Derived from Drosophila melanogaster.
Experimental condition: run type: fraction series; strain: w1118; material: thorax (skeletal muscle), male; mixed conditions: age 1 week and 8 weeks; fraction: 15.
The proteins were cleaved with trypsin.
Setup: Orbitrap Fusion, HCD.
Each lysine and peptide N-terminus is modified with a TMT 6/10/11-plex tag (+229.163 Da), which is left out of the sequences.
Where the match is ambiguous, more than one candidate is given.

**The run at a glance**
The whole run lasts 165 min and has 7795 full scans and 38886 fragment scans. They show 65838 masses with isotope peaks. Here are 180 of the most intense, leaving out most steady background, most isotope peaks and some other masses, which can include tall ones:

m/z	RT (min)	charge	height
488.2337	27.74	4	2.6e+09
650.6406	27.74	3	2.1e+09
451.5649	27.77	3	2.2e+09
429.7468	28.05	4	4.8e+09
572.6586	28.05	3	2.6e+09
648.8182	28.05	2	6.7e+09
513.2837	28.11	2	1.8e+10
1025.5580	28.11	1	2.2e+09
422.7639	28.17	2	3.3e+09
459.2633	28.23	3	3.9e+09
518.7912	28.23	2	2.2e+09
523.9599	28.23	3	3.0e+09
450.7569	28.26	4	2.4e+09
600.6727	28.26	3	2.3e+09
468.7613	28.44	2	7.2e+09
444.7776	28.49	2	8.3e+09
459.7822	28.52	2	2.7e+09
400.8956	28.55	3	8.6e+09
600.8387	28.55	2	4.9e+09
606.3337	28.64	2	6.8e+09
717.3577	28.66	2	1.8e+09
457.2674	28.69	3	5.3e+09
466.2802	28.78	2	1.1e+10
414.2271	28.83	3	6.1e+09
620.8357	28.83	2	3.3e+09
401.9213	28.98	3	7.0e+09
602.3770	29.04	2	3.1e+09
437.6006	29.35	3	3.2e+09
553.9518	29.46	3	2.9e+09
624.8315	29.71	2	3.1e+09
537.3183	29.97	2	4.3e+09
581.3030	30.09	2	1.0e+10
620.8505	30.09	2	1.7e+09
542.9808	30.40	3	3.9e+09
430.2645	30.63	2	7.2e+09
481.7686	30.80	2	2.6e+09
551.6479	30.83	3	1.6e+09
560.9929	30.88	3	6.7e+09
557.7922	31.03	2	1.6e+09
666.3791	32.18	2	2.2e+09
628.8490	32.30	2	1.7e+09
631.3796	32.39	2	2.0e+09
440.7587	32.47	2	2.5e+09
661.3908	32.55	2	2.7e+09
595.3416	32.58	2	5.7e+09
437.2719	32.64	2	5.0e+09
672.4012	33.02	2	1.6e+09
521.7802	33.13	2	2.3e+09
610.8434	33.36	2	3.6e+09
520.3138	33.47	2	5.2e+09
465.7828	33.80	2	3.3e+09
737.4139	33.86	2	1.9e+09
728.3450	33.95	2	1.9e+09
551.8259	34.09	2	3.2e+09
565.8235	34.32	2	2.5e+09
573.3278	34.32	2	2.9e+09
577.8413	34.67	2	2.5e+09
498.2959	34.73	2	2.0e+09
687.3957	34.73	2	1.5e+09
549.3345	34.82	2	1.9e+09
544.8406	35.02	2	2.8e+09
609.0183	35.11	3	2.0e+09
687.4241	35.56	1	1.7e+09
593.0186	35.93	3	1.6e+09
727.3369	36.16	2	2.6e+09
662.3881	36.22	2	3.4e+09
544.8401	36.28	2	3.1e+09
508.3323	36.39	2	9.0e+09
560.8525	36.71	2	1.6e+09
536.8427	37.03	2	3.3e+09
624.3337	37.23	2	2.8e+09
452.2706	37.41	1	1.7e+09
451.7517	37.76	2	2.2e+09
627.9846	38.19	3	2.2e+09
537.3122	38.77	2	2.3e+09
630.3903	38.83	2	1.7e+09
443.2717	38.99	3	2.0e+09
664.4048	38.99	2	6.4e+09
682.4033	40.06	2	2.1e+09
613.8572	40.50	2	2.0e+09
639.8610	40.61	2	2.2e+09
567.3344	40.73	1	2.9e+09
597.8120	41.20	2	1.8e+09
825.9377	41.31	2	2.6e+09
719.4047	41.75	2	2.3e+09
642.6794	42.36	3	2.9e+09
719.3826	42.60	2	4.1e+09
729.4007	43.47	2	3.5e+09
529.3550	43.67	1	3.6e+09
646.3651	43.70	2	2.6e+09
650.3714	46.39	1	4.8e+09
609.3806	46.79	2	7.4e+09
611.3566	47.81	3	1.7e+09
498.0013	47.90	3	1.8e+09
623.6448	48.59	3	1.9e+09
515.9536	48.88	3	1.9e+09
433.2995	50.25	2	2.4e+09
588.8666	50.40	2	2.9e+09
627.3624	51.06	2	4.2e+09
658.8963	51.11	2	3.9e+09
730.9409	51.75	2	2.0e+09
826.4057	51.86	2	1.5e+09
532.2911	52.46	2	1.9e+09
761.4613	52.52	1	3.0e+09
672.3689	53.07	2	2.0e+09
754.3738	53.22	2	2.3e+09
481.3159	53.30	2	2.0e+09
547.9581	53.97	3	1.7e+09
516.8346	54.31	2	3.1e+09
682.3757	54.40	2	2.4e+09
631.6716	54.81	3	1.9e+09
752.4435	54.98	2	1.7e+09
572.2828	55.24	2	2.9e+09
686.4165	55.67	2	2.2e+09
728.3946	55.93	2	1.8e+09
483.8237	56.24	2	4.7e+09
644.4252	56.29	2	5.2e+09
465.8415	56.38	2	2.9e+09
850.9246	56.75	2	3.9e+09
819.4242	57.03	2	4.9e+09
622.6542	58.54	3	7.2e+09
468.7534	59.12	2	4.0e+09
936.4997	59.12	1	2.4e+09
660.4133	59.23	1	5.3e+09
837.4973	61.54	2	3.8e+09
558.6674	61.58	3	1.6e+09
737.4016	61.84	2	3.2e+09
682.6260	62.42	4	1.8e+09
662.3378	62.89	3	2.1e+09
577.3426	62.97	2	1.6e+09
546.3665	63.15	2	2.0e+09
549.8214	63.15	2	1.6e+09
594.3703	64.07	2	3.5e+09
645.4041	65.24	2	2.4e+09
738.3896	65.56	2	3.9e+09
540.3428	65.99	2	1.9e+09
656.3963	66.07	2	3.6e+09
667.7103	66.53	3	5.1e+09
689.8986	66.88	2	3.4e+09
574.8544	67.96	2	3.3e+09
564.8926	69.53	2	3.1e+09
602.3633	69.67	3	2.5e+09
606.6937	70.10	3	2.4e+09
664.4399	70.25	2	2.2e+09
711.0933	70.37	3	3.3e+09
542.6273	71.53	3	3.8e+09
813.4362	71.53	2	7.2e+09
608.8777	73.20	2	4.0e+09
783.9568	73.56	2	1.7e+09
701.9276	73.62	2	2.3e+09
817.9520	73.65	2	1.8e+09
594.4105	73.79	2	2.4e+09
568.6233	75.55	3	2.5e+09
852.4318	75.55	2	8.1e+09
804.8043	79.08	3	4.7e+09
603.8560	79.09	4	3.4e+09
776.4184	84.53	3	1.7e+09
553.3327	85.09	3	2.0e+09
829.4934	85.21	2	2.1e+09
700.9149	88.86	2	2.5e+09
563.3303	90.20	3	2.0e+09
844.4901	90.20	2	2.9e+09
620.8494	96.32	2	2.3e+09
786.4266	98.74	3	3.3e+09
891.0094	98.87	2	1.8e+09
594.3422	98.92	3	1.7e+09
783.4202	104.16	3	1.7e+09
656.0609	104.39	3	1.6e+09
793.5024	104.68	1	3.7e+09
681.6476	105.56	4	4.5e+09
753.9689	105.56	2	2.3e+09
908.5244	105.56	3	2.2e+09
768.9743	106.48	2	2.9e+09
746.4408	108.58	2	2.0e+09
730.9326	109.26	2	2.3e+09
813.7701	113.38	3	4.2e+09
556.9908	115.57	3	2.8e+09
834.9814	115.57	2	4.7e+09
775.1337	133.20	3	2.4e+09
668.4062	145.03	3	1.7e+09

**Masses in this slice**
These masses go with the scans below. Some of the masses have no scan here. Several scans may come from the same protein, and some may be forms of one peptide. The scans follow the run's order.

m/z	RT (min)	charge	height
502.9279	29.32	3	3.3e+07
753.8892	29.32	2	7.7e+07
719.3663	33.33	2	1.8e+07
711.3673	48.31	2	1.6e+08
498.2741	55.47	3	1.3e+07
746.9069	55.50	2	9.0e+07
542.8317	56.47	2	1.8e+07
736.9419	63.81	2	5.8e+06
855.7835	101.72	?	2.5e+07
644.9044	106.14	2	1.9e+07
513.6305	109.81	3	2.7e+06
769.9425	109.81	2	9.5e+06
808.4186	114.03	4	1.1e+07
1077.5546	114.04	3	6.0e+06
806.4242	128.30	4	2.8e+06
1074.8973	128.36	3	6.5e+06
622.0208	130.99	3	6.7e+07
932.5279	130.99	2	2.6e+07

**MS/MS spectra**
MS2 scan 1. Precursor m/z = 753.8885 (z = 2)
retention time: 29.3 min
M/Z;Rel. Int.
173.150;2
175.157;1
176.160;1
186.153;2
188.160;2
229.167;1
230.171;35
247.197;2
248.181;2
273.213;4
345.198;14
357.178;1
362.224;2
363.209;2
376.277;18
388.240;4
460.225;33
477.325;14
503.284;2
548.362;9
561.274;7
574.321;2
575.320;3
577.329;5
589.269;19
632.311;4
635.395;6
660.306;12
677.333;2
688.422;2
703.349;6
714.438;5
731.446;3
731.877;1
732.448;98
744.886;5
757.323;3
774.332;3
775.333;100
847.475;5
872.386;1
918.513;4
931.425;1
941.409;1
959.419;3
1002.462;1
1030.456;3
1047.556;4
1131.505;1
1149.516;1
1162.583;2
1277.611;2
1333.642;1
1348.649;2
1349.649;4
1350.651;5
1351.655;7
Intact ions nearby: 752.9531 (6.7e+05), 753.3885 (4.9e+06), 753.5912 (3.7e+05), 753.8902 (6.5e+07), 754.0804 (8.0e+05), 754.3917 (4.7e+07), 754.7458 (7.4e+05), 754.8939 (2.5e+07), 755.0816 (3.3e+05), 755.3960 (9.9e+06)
Peak annotations:
m/z 376.277: y1
m/z 477.325: y2
m/z 548.362: y3
m/z 635.395: y4
m/z 732.448: y5
m/z 847.475: y6
m/z 918.513: y7
m/z 1047.556: y8
m/z 1162.583: y9
m/z 345.198: b1
m/z 460.225: b2
m/z 589.269: b3
m/z 660.306: b4
m/z 775.333: b5
m/z 872.386: b6
m/z 959.419: b7
m/z 1030.456: b8
m/z 1131.505: b9
m/z 714.438: y5-H2O
m/z 757.323: b5-H2O
m/z 941.409: b7-H2O
m/z 561.274: a3
m/z 632.311: a4
m/z 931.425: a7
m/z 1002.462: a8
m/z 744.886: parent-H2O++
m/z 357.178: PSAT internal
m/z 230.171: cleaved tag
Assignment: DDEADPSATK (99%)
From: Nidogen (Ndg, A1Z877)

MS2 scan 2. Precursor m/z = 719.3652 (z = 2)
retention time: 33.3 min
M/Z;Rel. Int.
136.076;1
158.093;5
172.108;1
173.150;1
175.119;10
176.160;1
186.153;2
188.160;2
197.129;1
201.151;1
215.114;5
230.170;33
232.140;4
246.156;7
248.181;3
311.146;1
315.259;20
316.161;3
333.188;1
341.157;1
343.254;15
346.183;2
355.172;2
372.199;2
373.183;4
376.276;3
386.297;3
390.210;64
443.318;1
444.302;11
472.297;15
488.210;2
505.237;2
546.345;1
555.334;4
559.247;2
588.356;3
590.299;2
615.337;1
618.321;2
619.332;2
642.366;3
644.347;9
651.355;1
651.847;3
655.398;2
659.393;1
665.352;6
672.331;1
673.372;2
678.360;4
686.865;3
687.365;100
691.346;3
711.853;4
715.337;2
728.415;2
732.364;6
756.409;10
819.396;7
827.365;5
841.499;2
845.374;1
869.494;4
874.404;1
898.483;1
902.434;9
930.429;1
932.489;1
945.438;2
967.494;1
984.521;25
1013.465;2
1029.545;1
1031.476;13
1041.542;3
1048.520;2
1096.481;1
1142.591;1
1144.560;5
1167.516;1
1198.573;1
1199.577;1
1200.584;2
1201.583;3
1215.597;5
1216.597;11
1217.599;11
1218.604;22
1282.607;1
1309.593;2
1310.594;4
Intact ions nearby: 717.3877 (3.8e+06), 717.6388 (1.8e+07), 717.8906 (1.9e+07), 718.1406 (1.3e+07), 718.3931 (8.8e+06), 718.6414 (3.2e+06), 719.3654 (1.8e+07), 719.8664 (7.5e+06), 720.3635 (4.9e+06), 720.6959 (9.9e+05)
Peak annotations:
m/z 175.119: y1
m/z 232.140: y2
m/z 333.188: y3
m/z 390.210: y4
m/z 505.237: y5
m/z 618.321: y6
m/z 732.364: y7
m/z 819.396: y8
m/z 343.254: b1
m/z 472.297: b2
m/z 619.332: b3
m/z 1048.520: b7
m/z 158.093: y1-NH3
m/z 215.114: y2-NH3
m/z 316.161: y3-NH3
m/z 372.199: y4-H2O
m/z 373.183: y4-NH3
m/z 488.210: y5-NH3
m/z 715.337: y7-NH3
m/z 902.434: y9-CH4SO
m/z 1031.476: y10-CH4SO
m/z 555.334: b3-CH4SO
m/z 642.366: b4-CH4SO
m/z 756.409: b5-CH4SO
m/z 869.494: b6-CH4SO
m/z 984.521: b7-CH4SO
m/z 1041.542: b8-CH4SO
m/z 1142.591: b9-CH4SO
m/z 315.259: a1
m/z 444.302: a2
m/z 687.365: parent-CH4SO++
m/z 230.170: cleaved tag
Assignment: IEM(ox)SNLDGTGR (99%)
From: Nidogen (Ndg, A1Z877)

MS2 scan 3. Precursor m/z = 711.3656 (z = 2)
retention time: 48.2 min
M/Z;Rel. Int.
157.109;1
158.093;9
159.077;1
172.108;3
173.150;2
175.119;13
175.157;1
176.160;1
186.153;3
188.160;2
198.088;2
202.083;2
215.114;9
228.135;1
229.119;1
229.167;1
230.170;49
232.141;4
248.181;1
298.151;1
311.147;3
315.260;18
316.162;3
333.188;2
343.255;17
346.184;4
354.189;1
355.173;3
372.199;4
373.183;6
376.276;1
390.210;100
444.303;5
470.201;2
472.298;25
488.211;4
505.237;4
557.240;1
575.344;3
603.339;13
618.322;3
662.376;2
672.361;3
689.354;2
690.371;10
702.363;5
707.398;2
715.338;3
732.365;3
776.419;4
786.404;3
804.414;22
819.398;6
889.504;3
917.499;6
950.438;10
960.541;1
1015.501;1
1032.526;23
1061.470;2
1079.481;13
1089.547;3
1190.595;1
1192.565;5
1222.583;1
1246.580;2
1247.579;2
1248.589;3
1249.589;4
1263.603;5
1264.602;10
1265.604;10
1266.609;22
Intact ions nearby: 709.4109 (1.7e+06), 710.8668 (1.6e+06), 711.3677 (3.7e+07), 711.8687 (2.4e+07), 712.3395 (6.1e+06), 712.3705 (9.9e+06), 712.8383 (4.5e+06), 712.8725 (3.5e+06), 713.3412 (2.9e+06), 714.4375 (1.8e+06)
Relative to scan 2, the neutral mass is about 16.00 Da lighter. Recurring here: that scan's y1, y2, y3, y4, y5, y6, y7 and y8. Shifted by that mass: that scan's b3 to 603.339, b7 to 1032.526.
Peak annotations:
m/z 175.119: y1
m/z 232.141: y2
m/z 333.188: y3
m/z 390.210: y4
m/z 505.237: y5
m/z 618.322: y6
m/z 732.365: y7
m/z 819.398: y8
m/z 950.438: y9
m/z 1079.481: y10
m/z 343.255: b1
m/z 472.298: b2
m/z 603.339: b3
m/z 690.371: b4
m/z 804.414: b5
m/z 917.499: b6
m/z 1032.526: b7
m/z 1089.547: b8
m/z 1190.595: b9
m/z 157.109: y1-H2O
m/z 158.093: y1-NH3
m/z 215.114: y2-NH3
m/z 316.162: y3-NH3
m/z 372.199: y4-H2O
m/z 373.183: y4-NH3
m/z 488.211: y5-NH3
m/z 715.338: y7-NH3
m/z 1061.470: y10-H2O
m/z 672.361: b4-H2O
m/z 786.404: b5-H2O
m/z 1015.501: b7-NH3
m/z 315.260: a1
m/z 444.303: a2
m/z 575.344: a3
m/z 662.376: a4
m/z 776.419: a5
m/z 889.504: a6
m/z 702.363: parent-H2O++
m/z 159.077: GT internal
m/z 202.083: SN internal
m/z 228.135: NL internal
m/z 229.119: LD internal
m/z 230.170: cleaved tag
Assignment: IEMSNLDGTGR (99%)
From: Nidogen (Ndg, A1Z877)

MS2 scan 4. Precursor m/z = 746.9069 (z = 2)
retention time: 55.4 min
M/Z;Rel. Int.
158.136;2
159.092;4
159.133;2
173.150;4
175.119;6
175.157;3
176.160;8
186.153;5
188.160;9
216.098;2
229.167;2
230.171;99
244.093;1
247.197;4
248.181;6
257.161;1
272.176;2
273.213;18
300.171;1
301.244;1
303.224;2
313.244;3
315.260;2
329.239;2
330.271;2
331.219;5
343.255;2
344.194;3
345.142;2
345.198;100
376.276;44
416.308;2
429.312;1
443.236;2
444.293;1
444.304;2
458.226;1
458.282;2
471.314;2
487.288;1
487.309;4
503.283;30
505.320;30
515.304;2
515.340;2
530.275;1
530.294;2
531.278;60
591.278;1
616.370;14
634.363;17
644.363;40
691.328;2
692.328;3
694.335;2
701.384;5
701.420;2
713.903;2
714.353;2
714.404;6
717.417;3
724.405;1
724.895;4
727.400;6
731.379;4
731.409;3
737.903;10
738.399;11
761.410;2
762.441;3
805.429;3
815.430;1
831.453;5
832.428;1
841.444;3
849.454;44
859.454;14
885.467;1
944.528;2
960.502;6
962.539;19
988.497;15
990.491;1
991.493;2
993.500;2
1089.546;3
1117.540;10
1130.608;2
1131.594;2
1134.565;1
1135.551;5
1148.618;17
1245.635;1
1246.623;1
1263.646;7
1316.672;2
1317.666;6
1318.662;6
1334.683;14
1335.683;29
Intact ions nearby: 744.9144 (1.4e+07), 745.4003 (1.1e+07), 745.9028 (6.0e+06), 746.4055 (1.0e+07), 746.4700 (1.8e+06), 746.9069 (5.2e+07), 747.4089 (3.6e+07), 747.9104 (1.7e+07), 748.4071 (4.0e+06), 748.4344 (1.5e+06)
Peak annotations:
m/z 376.276: y1
m/z 505.320: y2
m/z 634.363: y3
m/z 849.454: y5
m/z 962.539: y6
m/z 1148.618: y7
m/z 345.198: b1
m/z 531.278: b2
m/z 644.363: b3
m/z 859.454: b5
m/z 988.497: b6
m/z 1117.540: b7
m/z 487.309: y2-H2O
m/z 731.379: y4-NH3
m/z 832.428: y5-NH3
m/z 944.528: y6-H2O
m/z 1130.608: y7-H2O
m/z 1131.594: y7-NH3
m/z 727.400: b4-H2O
m/z 841.444: b5-H2O
m/z 503.283: a2
m/z 616.370: a3
m/z 831.453: a5
m/z 960.502: a6
m/z 1089.546: a7
m/z 737.903: parent-H2O++
m/z 738.399: parent-NH3++
m/z 216.098: TN internal
m/z 244.093: NE internal
m/z 272.176: WL-CO internal
m/z 300.171: WL internal
m/z 345.142: TNE internal
m/z 458.226: LTNE internal
m/z 159.092: immonium W
m/z 230.171: cleaved tag
Assignment: DWLTNEEK (99%)
From: Uncharacterized protein, isoform G (Dmel\CG12065, A0A6H2EDG9)

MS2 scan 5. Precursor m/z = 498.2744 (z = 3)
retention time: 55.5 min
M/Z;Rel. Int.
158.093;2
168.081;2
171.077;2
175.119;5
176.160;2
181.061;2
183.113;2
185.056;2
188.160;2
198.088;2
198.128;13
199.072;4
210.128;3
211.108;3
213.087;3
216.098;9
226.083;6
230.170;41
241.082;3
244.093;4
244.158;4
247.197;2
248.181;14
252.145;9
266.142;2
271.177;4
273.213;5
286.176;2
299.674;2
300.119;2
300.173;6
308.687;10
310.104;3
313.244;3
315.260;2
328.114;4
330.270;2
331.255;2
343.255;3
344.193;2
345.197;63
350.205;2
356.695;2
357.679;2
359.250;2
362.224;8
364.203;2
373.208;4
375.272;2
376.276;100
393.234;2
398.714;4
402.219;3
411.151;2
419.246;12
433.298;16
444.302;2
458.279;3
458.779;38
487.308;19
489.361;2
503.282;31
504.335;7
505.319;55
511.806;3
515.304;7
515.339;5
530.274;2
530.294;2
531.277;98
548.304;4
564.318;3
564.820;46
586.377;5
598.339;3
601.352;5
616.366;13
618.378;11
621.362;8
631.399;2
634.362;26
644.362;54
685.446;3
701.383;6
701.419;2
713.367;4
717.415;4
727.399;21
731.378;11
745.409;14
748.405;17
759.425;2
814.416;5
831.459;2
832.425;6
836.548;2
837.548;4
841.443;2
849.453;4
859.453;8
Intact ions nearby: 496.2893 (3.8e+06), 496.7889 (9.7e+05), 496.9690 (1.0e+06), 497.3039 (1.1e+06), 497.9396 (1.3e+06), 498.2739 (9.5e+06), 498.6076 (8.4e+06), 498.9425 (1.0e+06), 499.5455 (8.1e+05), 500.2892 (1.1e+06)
The same neutral mass as scan 4, in a different charge state and at about the same time. Recurring here: that scan's b1, b2, b3, b5, y1, y2, y3 and y5.
Peak annotations:
m/z 376.276: y1
m/z 505.319: y2
m/z 634.362: y3
m/z 748.405: y4
m/z 849.453: y5
m/z 345.197: b1
m/z 531.277: b2
m/z 644.362: b3
m/z 745.409: b4
m/z 859.453: b5
m/z 359.250: y1-NH3
m/z 487.308: y2-H2O
m/z 244.158: y2-H2O++
m/z 731.378: y4-NH3
m/z 832.425: y5-NH3
m/z 727.399: b4-H2O
m/z 841.443: b5-H2O
m/z 503.282: a2
m/z 616.366: a3
m/z 717.415: a4
m/z 831.459: a5
m/z 198.088: TN-H2O internal
m/z 216.098: TN internal
m/z 226.083: NE-H2O internal
m/z 244.093: NE internal
m/z 300.173: WL internal
m/z 230.170: cleaved tag
Assignment: DWLTNEEK (99%)
From: Uncharacterized protein, isoform G (Dmel\CG12065, A0A6H2EDG9)

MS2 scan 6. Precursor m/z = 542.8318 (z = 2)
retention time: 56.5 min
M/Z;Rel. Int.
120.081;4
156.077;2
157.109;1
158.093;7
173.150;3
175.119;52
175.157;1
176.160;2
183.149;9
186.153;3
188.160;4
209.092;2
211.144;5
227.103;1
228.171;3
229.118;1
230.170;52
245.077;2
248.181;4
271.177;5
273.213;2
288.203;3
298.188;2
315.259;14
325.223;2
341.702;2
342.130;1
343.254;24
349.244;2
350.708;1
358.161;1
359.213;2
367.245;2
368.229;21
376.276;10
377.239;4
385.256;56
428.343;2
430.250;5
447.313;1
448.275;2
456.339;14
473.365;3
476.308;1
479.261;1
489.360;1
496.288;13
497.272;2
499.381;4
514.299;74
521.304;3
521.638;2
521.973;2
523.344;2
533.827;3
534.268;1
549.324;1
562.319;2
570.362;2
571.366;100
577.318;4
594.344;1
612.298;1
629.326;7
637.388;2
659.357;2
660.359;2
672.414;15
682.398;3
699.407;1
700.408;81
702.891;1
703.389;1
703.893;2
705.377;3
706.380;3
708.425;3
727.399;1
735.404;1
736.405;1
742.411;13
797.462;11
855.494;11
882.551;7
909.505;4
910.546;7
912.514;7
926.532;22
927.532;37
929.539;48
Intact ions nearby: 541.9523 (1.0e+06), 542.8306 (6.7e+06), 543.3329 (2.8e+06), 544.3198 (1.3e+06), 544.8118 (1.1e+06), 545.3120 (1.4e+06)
Peak annotations:
m/z 175.119: y1
m/z 288.203: y2
m/z 385.256: y3
m/z 514.299: y4
m/z 629.326: y5
m/z 742.411: y6
m/z 343.254: b1
m/z 456.339: b2
m/z 571.366: b3
m/z 700.408: b4
m/z 797.462: b5
m/z 910.546: b6
m/z 157.109: y1-H2O
m/z 158.093: y1-NH3
m/z 271.177: y2-NH3
m/z 367.245: y3-H2O
m/z 368.229: y3-NH3
m/z 496.288: y4-H2O
m/z 497.272: y4-NH3
m/z 612.298: y5-NH3
m/z 682.398: b4-H2O
m/z 315.259: a1
m/z 428.343: a2
m/z 672.414: a4
m/z 882.551: a6
m/z 533.827: parent-H2O++
m/z 183.149: PI-CO internal
m/z 209.092: EP-H2O internal
m/z 211.144: PI internal
m/z 227.103: EP internal
m/z 229.118: LD internal
m/z 245.077: DE internal
m/z 342.130: DEP internal
m/z 358.161: LDE internal
m/z 230.170: cleaved tag
Assignment: LLDEPIR (70%)

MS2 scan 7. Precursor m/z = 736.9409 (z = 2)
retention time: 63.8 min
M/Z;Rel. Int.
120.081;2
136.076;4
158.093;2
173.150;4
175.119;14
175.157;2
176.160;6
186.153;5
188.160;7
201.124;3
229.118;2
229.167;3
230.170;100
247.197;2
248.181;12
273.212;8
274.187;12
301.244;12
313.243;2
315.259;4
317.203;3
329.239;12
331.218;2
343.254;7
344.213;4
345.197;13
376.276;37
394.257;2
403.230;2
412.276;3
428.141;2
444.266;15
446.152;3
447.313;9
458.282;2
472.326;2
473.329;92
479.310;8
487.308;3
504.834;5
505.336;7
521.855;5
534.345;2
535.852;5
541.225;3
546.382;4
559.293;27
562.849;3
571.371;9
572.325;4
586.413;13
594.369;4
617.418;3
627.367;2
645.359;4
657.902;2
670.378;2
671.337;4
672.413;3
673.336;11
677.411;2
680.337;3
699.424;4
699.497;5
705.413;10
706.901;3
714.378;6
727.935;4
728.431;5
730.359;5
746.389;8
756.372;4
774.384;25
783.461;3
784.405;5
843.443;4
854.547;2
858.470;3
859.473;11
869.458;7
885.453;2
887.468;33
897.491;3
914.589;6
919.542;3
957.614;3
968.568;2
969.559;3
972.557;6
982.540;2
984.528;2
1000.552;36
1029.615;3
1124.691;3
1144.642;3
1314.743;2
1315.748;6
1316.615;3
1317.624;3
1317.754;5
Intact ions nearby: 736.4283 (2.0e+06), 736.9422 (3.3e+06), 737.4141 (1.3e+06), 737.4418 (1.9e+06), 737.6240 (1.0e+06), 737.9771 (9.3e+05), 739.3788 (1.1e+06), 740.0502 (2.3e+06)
Peak annotations:
m/z 376.276: y1
m/z 914.589: y6
m/z 1029.615: y7
m/z 1144.642: y8
m/z 329.239: b1
m/z 444.266: b2
m/z 559.293: b3
m/z 897.491: b6
m/z 984.528: b7
m/z 344.213: y4-NH3++
m/z 301.244: a1
m/z 727.935: parent-H2O++
m/z 728.431: parent-NH3++
m/z 230.170: cleaved tag
Assignment: VDDPLQSLK (65%)
From: IP04634p (CG15394, Q4V6K5), if the peptide is right

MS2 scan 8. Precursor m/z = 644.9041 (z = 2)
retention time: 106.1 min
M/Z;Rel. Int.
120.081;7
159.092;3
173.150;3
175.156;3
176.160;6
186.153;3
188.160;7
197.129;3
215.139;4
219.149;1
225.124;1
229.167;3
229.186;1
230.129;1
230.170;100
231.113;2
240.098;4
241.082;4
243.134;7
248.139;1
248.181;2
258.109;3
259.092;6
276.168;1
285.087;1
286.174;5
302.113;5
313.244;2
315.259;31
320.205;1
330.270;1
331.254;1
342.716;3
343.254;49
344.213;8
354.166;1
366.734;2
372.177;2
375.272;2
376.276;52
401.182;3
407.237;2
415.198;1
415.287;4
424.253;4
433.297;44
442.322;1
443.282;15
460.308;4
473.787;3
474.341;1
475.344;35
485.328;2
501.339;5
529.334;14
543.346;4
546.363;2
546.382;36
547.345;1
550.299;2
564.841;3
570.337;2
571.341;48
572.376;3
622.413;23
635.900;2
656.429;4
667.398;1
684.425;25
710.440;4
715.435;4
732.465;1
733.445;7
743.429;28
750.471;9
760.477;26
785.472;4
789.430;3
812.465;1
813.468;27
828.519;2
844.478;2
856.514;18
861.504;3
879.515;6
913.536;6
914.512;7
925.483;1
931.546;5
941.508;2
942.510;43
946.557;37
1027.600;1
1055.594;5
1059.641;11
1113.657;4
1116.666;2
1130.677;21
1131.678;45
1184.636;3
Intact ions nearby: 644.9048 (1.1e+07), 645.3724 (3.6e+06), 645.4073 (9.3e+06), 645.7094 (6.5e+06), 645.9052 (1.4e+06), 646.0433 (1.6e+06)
Peak annotations:
m/z 376.276: y1
m/z 433.297: y2
m/z 546.382: y3
m/z 760.477: y5
m/z 946.557: y6
m/z 473.787: y6++
m/z 343.254: b1
m/z 529.334: b2
m/z 743.429: b4
m/z 856.514: b5
m/z 913.536: b6
m/z 415.287: y2-H2O
m/z 315.259: a1
m/z 501.339: a2
m/z 715.435: a4
m/z 828.519: a5
m/z 635.900: parent-H2O++
m/z 401.182: WDV internal
m/z 159.092: immonium W
m/z 230.170: cleaved tag
Assignment: LWDVLGK (55%)
From: Sulfhydryl oxidase (Qsox1, Q7JQR3), if the peptide is right

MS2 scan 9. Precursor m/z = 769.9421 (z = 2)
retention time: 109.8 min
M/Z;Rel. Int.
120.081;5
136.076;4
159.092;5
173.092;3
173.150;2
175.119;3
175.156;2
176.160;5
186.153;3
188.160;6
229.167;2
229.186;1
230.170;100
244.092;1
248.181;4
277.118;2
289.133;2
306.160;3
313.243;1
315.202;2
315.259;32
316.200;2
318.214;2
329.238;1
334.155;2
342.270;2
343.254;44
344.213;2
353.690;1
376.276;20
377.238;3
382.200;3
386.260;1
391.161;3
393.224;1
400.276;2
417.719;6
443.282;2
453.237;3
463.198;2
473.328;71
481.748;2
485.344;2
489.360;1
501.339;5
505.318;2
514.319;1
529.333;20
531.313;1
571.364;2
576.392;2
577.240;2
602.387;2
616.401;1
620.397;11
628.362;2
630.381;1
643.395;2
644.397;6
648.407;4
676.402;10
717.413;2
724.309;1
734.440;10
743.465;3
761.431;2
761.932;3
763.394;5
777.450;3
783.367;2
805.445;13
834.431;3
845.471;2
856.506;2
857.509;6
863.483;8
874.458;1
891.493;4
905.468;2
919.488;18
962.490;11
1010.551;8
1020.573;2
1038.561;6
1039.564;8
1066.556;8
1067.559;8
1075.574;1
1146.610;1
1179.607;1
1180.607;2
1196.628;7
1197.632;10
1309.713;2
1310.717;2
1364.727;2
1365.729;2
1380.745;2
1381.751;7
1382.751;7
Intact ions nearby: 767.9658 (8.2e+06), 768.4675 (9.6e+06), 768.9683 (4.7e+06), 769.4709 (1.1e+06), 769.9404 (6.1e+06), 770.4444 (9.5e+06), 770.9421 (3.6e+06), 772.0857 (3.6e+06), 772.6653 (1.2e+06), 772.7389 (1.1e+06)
Peak annotations:
m/z 376.276: y1
m/z 473.328: y2
m/z 620.397: y3
m/z 734.440: y4
m/z 863.483: y5
m/z 1010.551: y6
m/z 1196.628: y7
m/z 343.254: b1
m/z 529.333: b2
m/z 676.402: b3
m/z 805.445: b4
m/z 919.488: b5
m/z 1066.556: b6
m/z 602.387: y3-H2O
m/z 717.413: y4-NH3
m/z 845.471: y5-H2O
m/z 1179.607: y7-NH3
m/z 315.259: a1
m/z 501.339: a2
m/z 648.407: a3
m/z 777.450: a4
m/z 891.493: a5
m/z 1038.561: a6
m/z 761.431: parent-NH3++
m/z 244.092: EN internal
m/z 277.118: FE internal
m/z 306.160: WF-CO internal
m/z 334.155: WF internal
m/z 391.161: FEN internal
m/z 463.198: WFE internal
m/z 577.240: WFEN internal
m/z 120.081: immonium F
m/z 159.092: immonium W
m/z 230.170: cleaved tag
m/z 761.932: parent-NH3++ 13C
m/z 1039.564: a6 13C
m/z 1067.559: b6 13C
m/z 1180.607: y7-NH3 13C
m/z 1197.632: y7 13C
Assignment: IWFENFPK (99%)
From: ALG1, chitobiosyldiphosphodolichol beta-mannosyltransferase (Alg1, Q9VEE9)

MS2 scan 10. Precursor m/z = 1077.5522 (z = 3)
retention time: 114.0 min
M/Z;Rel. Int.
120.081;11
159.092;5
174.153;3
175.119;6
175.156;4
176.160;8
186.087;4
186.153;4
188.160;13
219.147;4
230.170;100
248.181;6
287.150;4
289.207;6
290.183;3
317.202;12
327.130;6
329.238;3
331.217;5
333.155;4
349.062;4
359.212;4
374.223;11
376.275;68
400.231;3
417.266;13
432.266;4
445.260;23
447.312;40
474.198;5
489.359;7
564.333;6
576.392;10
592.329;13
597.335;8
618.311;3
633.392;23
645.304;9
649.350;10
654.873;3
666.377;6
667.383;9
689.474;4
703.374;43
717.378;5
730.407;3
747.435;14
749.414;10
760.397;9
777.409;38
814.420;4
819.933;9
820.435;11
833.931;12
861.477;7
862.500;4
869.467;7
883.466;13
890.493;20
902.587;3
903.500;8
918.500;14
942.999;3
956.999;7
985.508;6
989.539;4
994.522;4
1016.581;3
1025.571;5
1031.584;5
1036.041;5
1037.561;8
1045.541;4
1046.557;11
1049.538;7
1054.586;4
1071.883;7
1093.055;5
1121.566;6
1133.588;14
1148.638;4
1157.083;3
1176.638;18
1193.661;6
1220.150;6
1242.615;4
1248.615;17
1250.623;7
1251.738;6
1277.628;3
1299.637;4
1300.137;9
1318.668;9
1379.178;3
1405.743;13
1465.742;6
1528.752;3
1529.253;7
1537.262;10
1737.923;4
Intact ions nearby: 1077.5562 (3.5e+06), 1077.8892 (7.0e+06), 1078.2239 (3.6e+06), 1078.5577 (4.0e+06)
Peak annotations:
m/z 376.275: y1
m/z 447.312: y2
m/z 633.392: y3
m/z 747.435: y4
m/z 861.477: y5
m/z 918.500: y6
m/z 989.539: y7
m/z 1046.557: y8
m/z 1133.588: y9
m/z 1318.668: y11
m/z 1465.742: y12
m/z 317.202: b1
m/z 374.223: b2
m/z 445.260: b3
m/z 592.329: b4
m/z 649.350: b5
m/z 777.409: b6
m/z 890.493: b7
m/z 1037.561: b8
m/z 1193.661: b9
m/z 597.335: b9++
m/z 1405.743: b11
m/z 703.374: b11++
m/z 760.397: b12++
m/z 833.931: b13++
m/z 883.466: b14++
m/z 956.999: b15++
m/z 985.508: b16++
m/z 1049.538: b17++
m/z 1093.055: b18++
m/z 1121.566: b19++
m/z 1157.083: b20++
m/z 1242.615: b22++
m/z 1299.637: b23++
m/z 730.407: y4-NH3
m/z 1176.638: b9-NH3
m/z 289.207: a1
m/z 417.266: a3
m/z 564.333: a4
m/z 749.414: a6
m/z 862.500: a7
m/z 1071.883: parent-NH3+++
m/z 186.087: GQ internal
m/z 327.130: PDN internal
m/z 333.155: FGQ internal
m/z 474.198: PDNF internal
m/z 120.081: immonium F
m/z 159.092: immonium W
m/z 230.170: cleaved tag
m/z 1300.137: b23++ 13C
Assignment: SGAFGQIFRPDNFVFGQSGAGNNWAK (99%)
From: Tubulin beta-2 chain (betaTub85D, P61857)

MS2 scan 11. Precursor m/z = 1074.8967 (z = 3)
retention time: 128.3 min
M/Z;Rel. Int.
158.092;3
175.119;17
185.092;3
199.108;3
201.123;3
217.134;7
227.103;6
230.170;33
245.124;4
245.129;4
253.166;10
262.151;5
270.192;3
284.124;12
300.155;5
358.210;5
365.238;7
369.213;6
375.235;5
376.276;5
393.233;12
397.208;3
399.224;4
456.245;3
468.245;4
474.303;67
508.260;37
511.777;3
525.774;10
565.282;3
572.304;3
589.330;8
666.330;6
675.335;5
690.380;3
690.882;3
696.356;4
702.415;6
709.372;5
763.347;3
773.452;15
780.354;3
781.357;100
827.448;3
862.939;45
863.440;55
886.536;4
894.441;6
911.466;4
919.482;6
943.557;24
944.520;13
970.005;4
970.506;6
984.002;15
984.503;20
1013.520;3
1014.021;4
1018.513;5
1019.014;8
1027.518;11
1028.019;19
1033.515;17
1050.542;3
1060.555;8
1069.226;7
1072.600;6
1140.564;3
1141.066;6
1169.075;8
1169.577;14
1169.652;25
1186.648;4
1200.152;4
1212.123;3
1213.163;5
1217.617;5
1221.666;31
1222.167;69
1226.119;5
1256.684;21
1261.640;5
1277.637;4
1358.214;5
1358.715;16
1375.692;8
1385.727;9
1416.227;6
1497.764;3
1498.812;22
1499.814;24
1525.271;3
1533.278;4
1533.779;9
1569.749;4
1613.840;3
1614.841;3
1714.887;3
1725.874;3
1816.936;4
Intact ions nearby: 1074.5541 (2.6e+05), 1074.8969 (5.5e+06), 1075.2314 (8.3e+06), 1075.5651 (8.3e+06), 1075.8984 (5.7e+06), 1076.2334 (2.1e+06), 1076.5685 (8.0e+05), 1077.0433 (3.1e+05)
Peak annotations:
m/z 175.119: y1
m/z 262.151: y2
m/z 375.235: y3
m/z 474.303: y4
m/z 589.330: y5
m/z 702.415: y6
m/z 773.452: y7
m/z 886.536: y8
m/z 943.557: y9
m/z 1072.600: y10
m/z 1169.652: y11
m/z 1256.684: y12
m/z 1385.727: y13
m/z 1498.812: y14
m/z 1613.840: y15
m/z 1714.887: y16
m/z 1221.666: y22++
m/z 1358.214: y25++
m/z 393.233: b1
m/z 508.260: b2
m/z 565.282: b3
m/z 666.330: b4
m/z 781.357: b5
m/z 894.441: b6
m/z 1050.542: b7
m/z 525.774: b7++
m/z 862.939: b13++
m/z 919.482: b14++
m/z 984.002: b15++
m/z 1027.518: b16++
m/z 1140.564: b18++
m/z 1169.075: b19++
m/z 158.092: y1-NH3
m/z 245.124: y2-NH3
m/z 358.210: y3-NH3
m/z 572.304: y5-NH3
m/z 1213.163: y22-NH3++
m/z 763.347: b5-H2O
m/z 1033.515: b7-NH3
m/z 1277.637: b9-NH3
m/z 1018.513: b16-H2O++
m/z 365.238: a1
m/z 1069.226: parent-NH3+++
m/z 185.092: SP internal
m/z 199.108: PE-CO internal
m/z 201.123: IS internal
m/z 217.134: PF-CO internal
m/z 227.103: PE internal
m/z 245.129: PF internal
m/z 270.192: LR internal
m/z 284.124: PEG internal
m/z 300.155: EGI internal
m/z 397.208: PEGI internal
m/z 399.224: AIDV internal
m/z 468.245: PEGIA internal
m/z 675.335: PFITTD internal
m/z 230.170: cleaved tag
m/z 863.440: b13++ 13C
m/z 984.503: b15++ 13C
m/z 1019.014: b16-H2O++ 13C
m/z 1028.019: b16++ 13C
m/z 1141.066: b18++ 13C
m/z 1169.577: b19++ 13C
m/z 1222.167: y22++ 13C
m/z 1499.814: y14 13C
m/z 1614.841: y15 13C
Assignment: YDGTDLRPFITTDIESPEGIAIDVISR (99%)
From: Nidogen (Ndg, A1Z877)

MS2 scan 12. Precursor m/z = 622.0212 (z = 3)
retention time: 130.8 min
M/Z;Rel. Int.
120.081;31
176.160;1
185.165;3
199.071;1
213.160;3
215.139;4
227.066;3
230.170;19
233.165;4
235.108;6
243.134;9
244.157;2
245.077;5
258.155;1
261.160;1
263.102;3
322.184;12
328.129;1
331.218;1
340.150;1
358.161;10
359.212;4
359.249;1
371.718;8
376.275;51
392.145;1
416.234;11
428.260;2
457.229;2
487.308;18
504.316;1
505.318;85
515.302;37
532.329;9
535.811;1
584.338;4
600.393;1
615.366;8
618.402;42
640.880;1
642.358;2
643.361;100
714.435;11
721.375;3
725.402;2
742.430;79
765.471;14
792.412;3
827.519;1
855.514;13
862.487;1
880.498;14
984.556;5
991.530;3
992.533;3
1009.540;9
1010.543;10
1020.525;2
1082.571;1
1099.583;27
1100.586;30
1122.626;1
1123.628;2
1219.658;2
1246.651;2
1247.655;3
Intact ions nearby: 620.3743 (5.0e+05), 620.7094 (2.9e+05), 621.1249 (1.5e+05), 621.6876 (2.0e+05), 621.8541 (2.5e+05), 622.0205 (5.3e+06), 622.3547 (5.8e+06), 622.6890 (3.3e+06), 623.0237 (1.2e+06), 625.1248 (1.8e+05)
Peak annotations:
m/z 376.275: y1
m/z 505.318: y2
m/z 618.402: y3
m/z 765.471: y4
m/z 880.498: y5
m/z 1009.540: y6
m/z 1122.626: y7
m/z 359.212: b1
m/z 416.234: b2
m/z 515.302: b3
m/z 643.361: b4
m/z 742.430: b5
m/z 855.514: b6
m/z 984.556: b7
m/z 1099.583: b8
m/z 1246.651: b9
m/z 359.249: y1-NH3
m/z 244.157: y2-H2O++
m/z 600.393: y3-H2O
m/z 862.487: y5-H2O
m/z 991.530: y6-H2O
m/z 725.402: b5-NH3
m/z 331.218: a1
m/z 487.308: a3
m/z 615.366: a4
m/z 714.435: a5
m/z 827.519: a6
m/z 185.165: VL-CO internal
m/z 213.160: VL internal
m/z 215.139: LE-CO internal
m/z 227.066: ED-H2O internal
m/z 233.165: FL-CO internal
m/z 235.108: DF-CO internal
m/z 243.134: LE internal
m/z 245.077: ED internal
m/z 261.160: FL internal
m/z 263.102: DF internal
m/z 340.150: LED-H2O internal
m/z 358.161: LED internal
m/z 392.145: EDF internal
m/z 457.229: VLED internal
m/z 120.081: immonium F
m/z 230.170: cleaved tag
m/z 992.533: y6-H2O 13C
m/z 1010.543: y6 13C
m/z 1100.586: b8 13C
m/z 1247.655: b9 13C
Assignment: EGVQVLEDFLEK (99%)
From: LD23619p (Ude, Q961C4)

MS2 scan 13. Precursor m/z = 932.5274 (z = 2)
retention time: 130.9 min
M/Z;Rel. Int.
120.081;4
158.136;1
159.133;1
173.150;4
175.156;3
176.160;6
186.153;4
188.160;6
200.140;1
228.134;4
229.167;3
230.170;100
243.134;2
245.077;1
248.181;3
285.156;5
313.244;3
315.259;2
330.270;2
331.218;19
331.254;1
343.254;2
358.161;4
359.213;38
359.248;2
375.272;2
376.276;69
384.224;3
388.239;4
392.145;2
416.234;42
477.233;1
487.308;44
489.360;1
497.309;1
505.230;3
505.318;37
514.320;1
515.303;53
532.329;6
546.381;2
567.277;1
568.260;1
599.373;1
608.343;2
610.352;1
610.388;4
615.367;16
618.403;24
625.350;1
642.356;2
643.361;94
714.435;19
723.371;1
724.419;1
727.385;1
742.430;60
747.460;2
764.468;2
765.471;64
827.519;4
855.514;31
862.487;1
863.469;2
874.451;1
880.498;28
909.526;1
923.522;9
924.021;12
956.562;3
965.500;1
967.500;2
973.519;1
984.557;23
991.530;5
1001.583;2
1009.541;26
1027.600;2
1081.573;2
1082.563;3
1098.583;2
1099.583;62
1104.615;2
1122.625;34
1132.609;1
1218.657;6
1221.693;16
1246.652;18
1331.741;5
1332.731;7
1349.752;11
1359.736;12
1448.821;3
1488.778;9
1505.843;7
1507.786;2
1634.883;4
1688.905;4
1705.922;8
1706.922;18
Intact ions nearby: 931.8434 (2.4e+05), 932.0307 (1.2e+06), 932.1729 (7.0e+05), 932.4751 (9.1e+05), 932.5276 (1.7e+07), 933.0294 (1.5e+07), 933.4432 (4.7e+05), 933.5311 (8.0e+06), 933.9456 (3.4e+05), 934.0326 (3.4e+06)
The same neutral mass as scan 12, at another charge and at about the same time. Recurring here: scan 12's b9, y1, y2, y3, y4, y5, y6 and y7.
Peak annotations:
m/z 376.276: y1
m/z 505.318: y2
m/z 618.403: y3
m/z 765.471: y4
m/z 880.498: y5
m/z 1009.541: y6
m/z 1122.625: y7
m/z 1221.693: y8
m/z 1349.752: y9
m/z 1448.821: y10
m/z 1505.843: y11
m/z 359.213: b1
m/z 416.234: b2
m/z 515.303: b3
m/z 643.361: b4
m/z 742.430: b5
m/z 855.514: b6
m/z 984.557: b7
m/z 1099.583: b8
m/z 1246.652: b9
m/z 1359.736: b10
m/z 1488.778: b11
m/z 359.248: y1-NH3
m/z 747.460: y4-H2O
m/z 862.487: y5-H2O
m/z 863.469: y5-NH3
m/z 991.530: y6-H2O
m/z 1104.615: y7-H2O
m/z 1331.741: y9-H2O
m/z 1332.731: y9-NH3
m/z 625.350: b4-H2O
m/z 724.419: b5-H2O
m/z 1081.573: b8-H2O
m/z 1082.563: b8-NH3
m/z 331.218: a1
m/z 388.239: a2
m/z 487.308: a3
m/z 615.367: a4
m/z 714.435: a5
m/z 827.519: a6
m/z 956.562: a7
m/z 1218.657: a9
m/z 923.522: parent-H2O++
m/z 924.021: parent-NH3++
m/z 200.140: VQ-CO internal
m/z 228.134: VQ internal
m/z 243.134: LE internal
m/z 245.077: ED internal
m/z 285.156: GVQ internal
m/z 358.161: LED internal
m/z 384.224: GVQV internal
m/z 392.145: EDF internal
m/z 505.230: LEDF internal
m/z 120.081: immonium F
m/z 230.170: cleaved tag
Assignment: EGVQVLEDFLEK (99%)
From: LD23619p (Ude, Q961C4)

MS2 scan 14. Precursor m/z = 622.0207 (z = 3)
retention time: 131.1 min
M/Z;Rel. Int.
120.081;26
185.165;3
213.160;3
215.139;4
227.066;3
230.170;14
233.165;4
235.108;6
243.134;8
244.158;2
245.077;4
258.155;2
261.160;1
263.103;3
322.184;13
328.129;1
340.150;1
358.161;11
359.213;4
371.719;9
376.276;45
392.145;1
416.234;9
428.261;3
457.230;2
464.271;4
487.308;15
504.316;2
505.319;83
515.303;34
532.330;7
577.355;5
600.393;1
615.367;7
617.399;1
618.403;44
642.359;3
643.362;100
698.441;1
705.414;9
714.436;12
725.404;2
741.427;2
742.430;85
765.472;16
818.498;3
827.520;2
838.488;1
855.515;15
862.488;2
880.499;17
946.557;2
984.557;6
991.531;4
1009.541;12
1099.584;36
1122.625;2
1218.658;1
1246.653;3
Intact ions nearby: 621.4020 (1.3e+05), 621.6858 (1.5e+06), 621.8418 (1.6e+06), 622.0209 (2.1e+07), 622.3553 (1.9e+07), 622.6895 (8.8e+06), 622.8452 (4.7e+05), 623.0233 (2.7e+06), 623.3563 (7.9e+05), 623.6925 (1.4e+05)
Same neutral mass as scan 13, at another charge and at about the same time. Recurring here: scan 13's b9, y1, y2, y3, y4, y5, y6 and y7.
Peak annotations:
m/z 376.276: y1
m/z 505.319: y2
m/z 618.403: y3
m/z 765.472: y4
m/z 880.499: y5
m/z 1009.541: y6
m/z 1122.625: y7
m/z 359.213: b1
m/z 416.234: b2
m/z 515.303: b3
m/z 643.362: b4
m/z 742.430: b5
m/z 855.515: b6
m/z 984.557: b7
m/z 1099.584: b8
m/z 1246.653: b9
m/z 244.158: y2-H2O++
m/z 600.393: y3-H2O
m/z 862.488: y5-H2O
m/z 991.531: y6-H2O
m/z 725.404: b5-NH3
m/z 838.488: b6-NH3
m/z 487.308: a3
m/z 615.367: a4
m/z 714.436: a5
m/z 827.520: a6
m/z 1218.658: a9
m/z 185.165: VL-CO internal
m/z 213.160: VL internal
m/z 215.139: LE-CO internal
m/z 227.066: ED-H2O internal
m/z 233.165: FL-CO internal
m/z 235.108: DF-CO internal
m/z 243.134: LE internal
m/z 245.077: ED internal
m/z 261.160: FL internal
m/z 263.103: DF internal
m/z 340.150: LED-H2O internal
m/z 358.161: LED internal
m/z 392.145: EDF internal
m/z 457.230: VLED internal
m/z 120.081: immonium F
m/z 230.170: cleaved tag
Assignment: EGVQVLEDFLEK (99%)
From: LD23619p (Ude, Q961C4)

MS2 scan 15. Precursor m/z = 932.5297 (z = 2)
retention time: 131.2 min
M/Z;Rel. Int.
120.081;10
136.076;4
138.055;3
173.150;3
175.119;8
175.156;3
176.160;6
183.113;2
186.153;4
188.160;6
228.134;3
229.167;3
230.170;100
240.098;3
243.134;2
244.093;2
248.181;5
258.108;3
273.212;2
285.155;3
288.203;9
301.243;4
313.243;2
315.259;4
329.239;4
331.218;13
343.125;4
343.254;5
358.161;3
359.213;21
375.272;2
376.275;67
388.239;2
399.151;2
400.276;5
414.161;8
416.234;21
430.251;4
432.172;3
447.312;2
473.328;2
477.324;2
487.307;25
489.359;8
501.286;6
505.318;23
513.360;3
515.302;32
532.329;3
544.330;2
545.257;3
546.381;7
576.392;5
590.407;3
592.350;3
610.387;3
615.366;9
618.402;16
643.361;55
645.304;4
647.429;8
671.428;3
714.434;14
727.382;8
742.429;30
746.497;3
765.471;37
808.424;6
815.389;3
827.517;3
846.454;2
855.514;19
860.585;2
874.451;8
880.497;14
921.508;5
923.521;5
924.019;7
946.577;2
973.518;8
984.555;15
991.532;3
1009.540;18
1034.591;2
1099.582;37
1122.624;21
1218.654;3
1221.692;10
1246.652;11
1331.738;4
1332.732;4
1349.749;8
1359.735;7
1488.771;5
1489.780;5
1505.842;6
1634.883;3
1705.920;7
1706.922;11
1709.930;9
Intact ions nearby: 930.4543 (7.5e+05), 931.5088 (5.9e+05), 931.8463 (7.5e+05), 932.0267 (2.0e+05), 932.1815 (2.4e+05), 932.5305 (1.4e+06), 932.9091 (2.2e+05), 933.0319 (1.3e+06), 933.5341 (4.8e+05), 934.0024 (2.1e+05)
Same neutral mass as scan 12, in a different charge state and at about the same time. The peaks in common include that scan's b9, y1, y2, y3, y4, y5, y6 and y7.
Peak annotations:
m/z 376.275: y1
m/z 505.318: y2
m/z 618.402: y3
m/z 765.471: y4
m/z 880.497: y5
m/z 1009.540: y6
m/z 1122.624: y7
m/z 1221.692: y8
m/z 1349.749: y9
m/z 1505.842: y11
m/z 359.213: b1
m/z 416.234: b2
m/z 515.302: b3
m/z 643.361: b4
m/z 742.429: b5
m/z 855.514: b6
m/z 984.555: b7
m/z 1099.582: b8
m/z 1246.652: b9
m/z 1359.735: b10
m/z 1488.771: b11
m/z 991.532: y6-H2O
m/z 1331.738: y9-H2O
m/z 1332.732: y9-NH3
m/z 331.218: a1
m/z 388.239: a2
m/z 487.307: a3
m/z 615.366: a4
m/z 714.434: a5
m/z 827.517: a6
m/z 1218.654: a9
m/z 923.521: parent-H2O++
m/z 924.019: parent-NH3++
m/z 228.134: VQ internal
m/z 243.134: LE internal
m/z 285.155: GVQ internal
m/z 358.161: LED internal
m/z 120.081: immonium F
m/z 230.170: cleaved tag
m/z 1489.780: b11 13C
Assignment: EGVQVLEDFLEK (99%)
From: LD23619p (Ude, Q961C4)

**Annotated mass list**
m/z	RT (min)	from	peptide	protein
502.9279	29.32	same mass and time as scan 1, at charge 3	DDEADPSATK	Ndg
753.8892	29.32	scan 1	DDEADPSATK	Ndg
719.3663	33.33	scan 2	IEM(ox)SNLDGTGR	Ndg
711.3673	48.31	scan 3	IEMSNLDGTGR	Ndg
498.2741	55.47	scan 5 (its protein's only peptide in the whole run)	DWLTNEEK	Uncharacterized protein, isoform G (A0A6H2EDG9) (rests on one peptide)
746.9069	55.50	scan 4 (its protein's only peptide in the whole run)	DWLTNEEK	Uncharacterized protein, isoform G (A0A6H2EDG9) (rests on one peptide)
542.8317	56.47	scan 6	LLDEPIR (uncertain)	-
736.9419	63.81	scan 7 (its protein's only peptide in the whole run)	VDDPLQSLK (uncertain)	IP04634p (Q4V6K5), if the peptide is right (rests on one peptide)
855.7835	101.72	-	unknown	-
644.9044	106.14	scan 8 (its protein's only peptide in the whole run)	LWDVLGK (uncertain)	Qsox1, if the peptide is right (rests on one peptide)
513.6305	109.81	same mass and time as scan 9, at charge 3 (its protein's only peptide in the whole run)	IWFENFPK	Alg1 (rests on one peptide)
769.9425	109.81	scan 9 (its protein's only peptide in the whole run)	IWFENFPK	Alg1 (rests on one peptide)
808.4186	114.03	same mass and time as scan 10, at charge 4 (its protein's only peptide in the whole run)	SGAFGQIFRPDNFVFGQSGAGNNWAK	betaTub85D (rests on one peptide)
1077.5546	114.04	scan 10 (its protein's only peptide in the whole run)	SGAFGQIFRPDNFVFGQSGAGNNWAK	betaTub85D (rests on one peptide)
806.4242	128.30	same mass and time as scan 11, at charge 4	YDGTDLRPFITTDIESPEGIAIDVISR	Ndg
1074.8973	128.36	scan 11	YDGTDLRPFITTDIESPEGIAIDVISR	Ndg
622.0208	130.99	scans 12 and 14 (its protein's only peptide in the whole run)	EGVQVLEDFLEK	Ude (rests on one peptide)
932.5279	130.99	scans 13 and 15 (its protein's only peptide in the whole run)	EGVQVLEDFLEK	Ude (rests on one peptide)

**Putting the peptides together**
- Scans 1, 2, 3 and 11: 3 peptides of Nidogen (Ndg, A1Z877). These scans cover residues 504-513, 1101-1127 and 1185-1195 of its 1350 residues.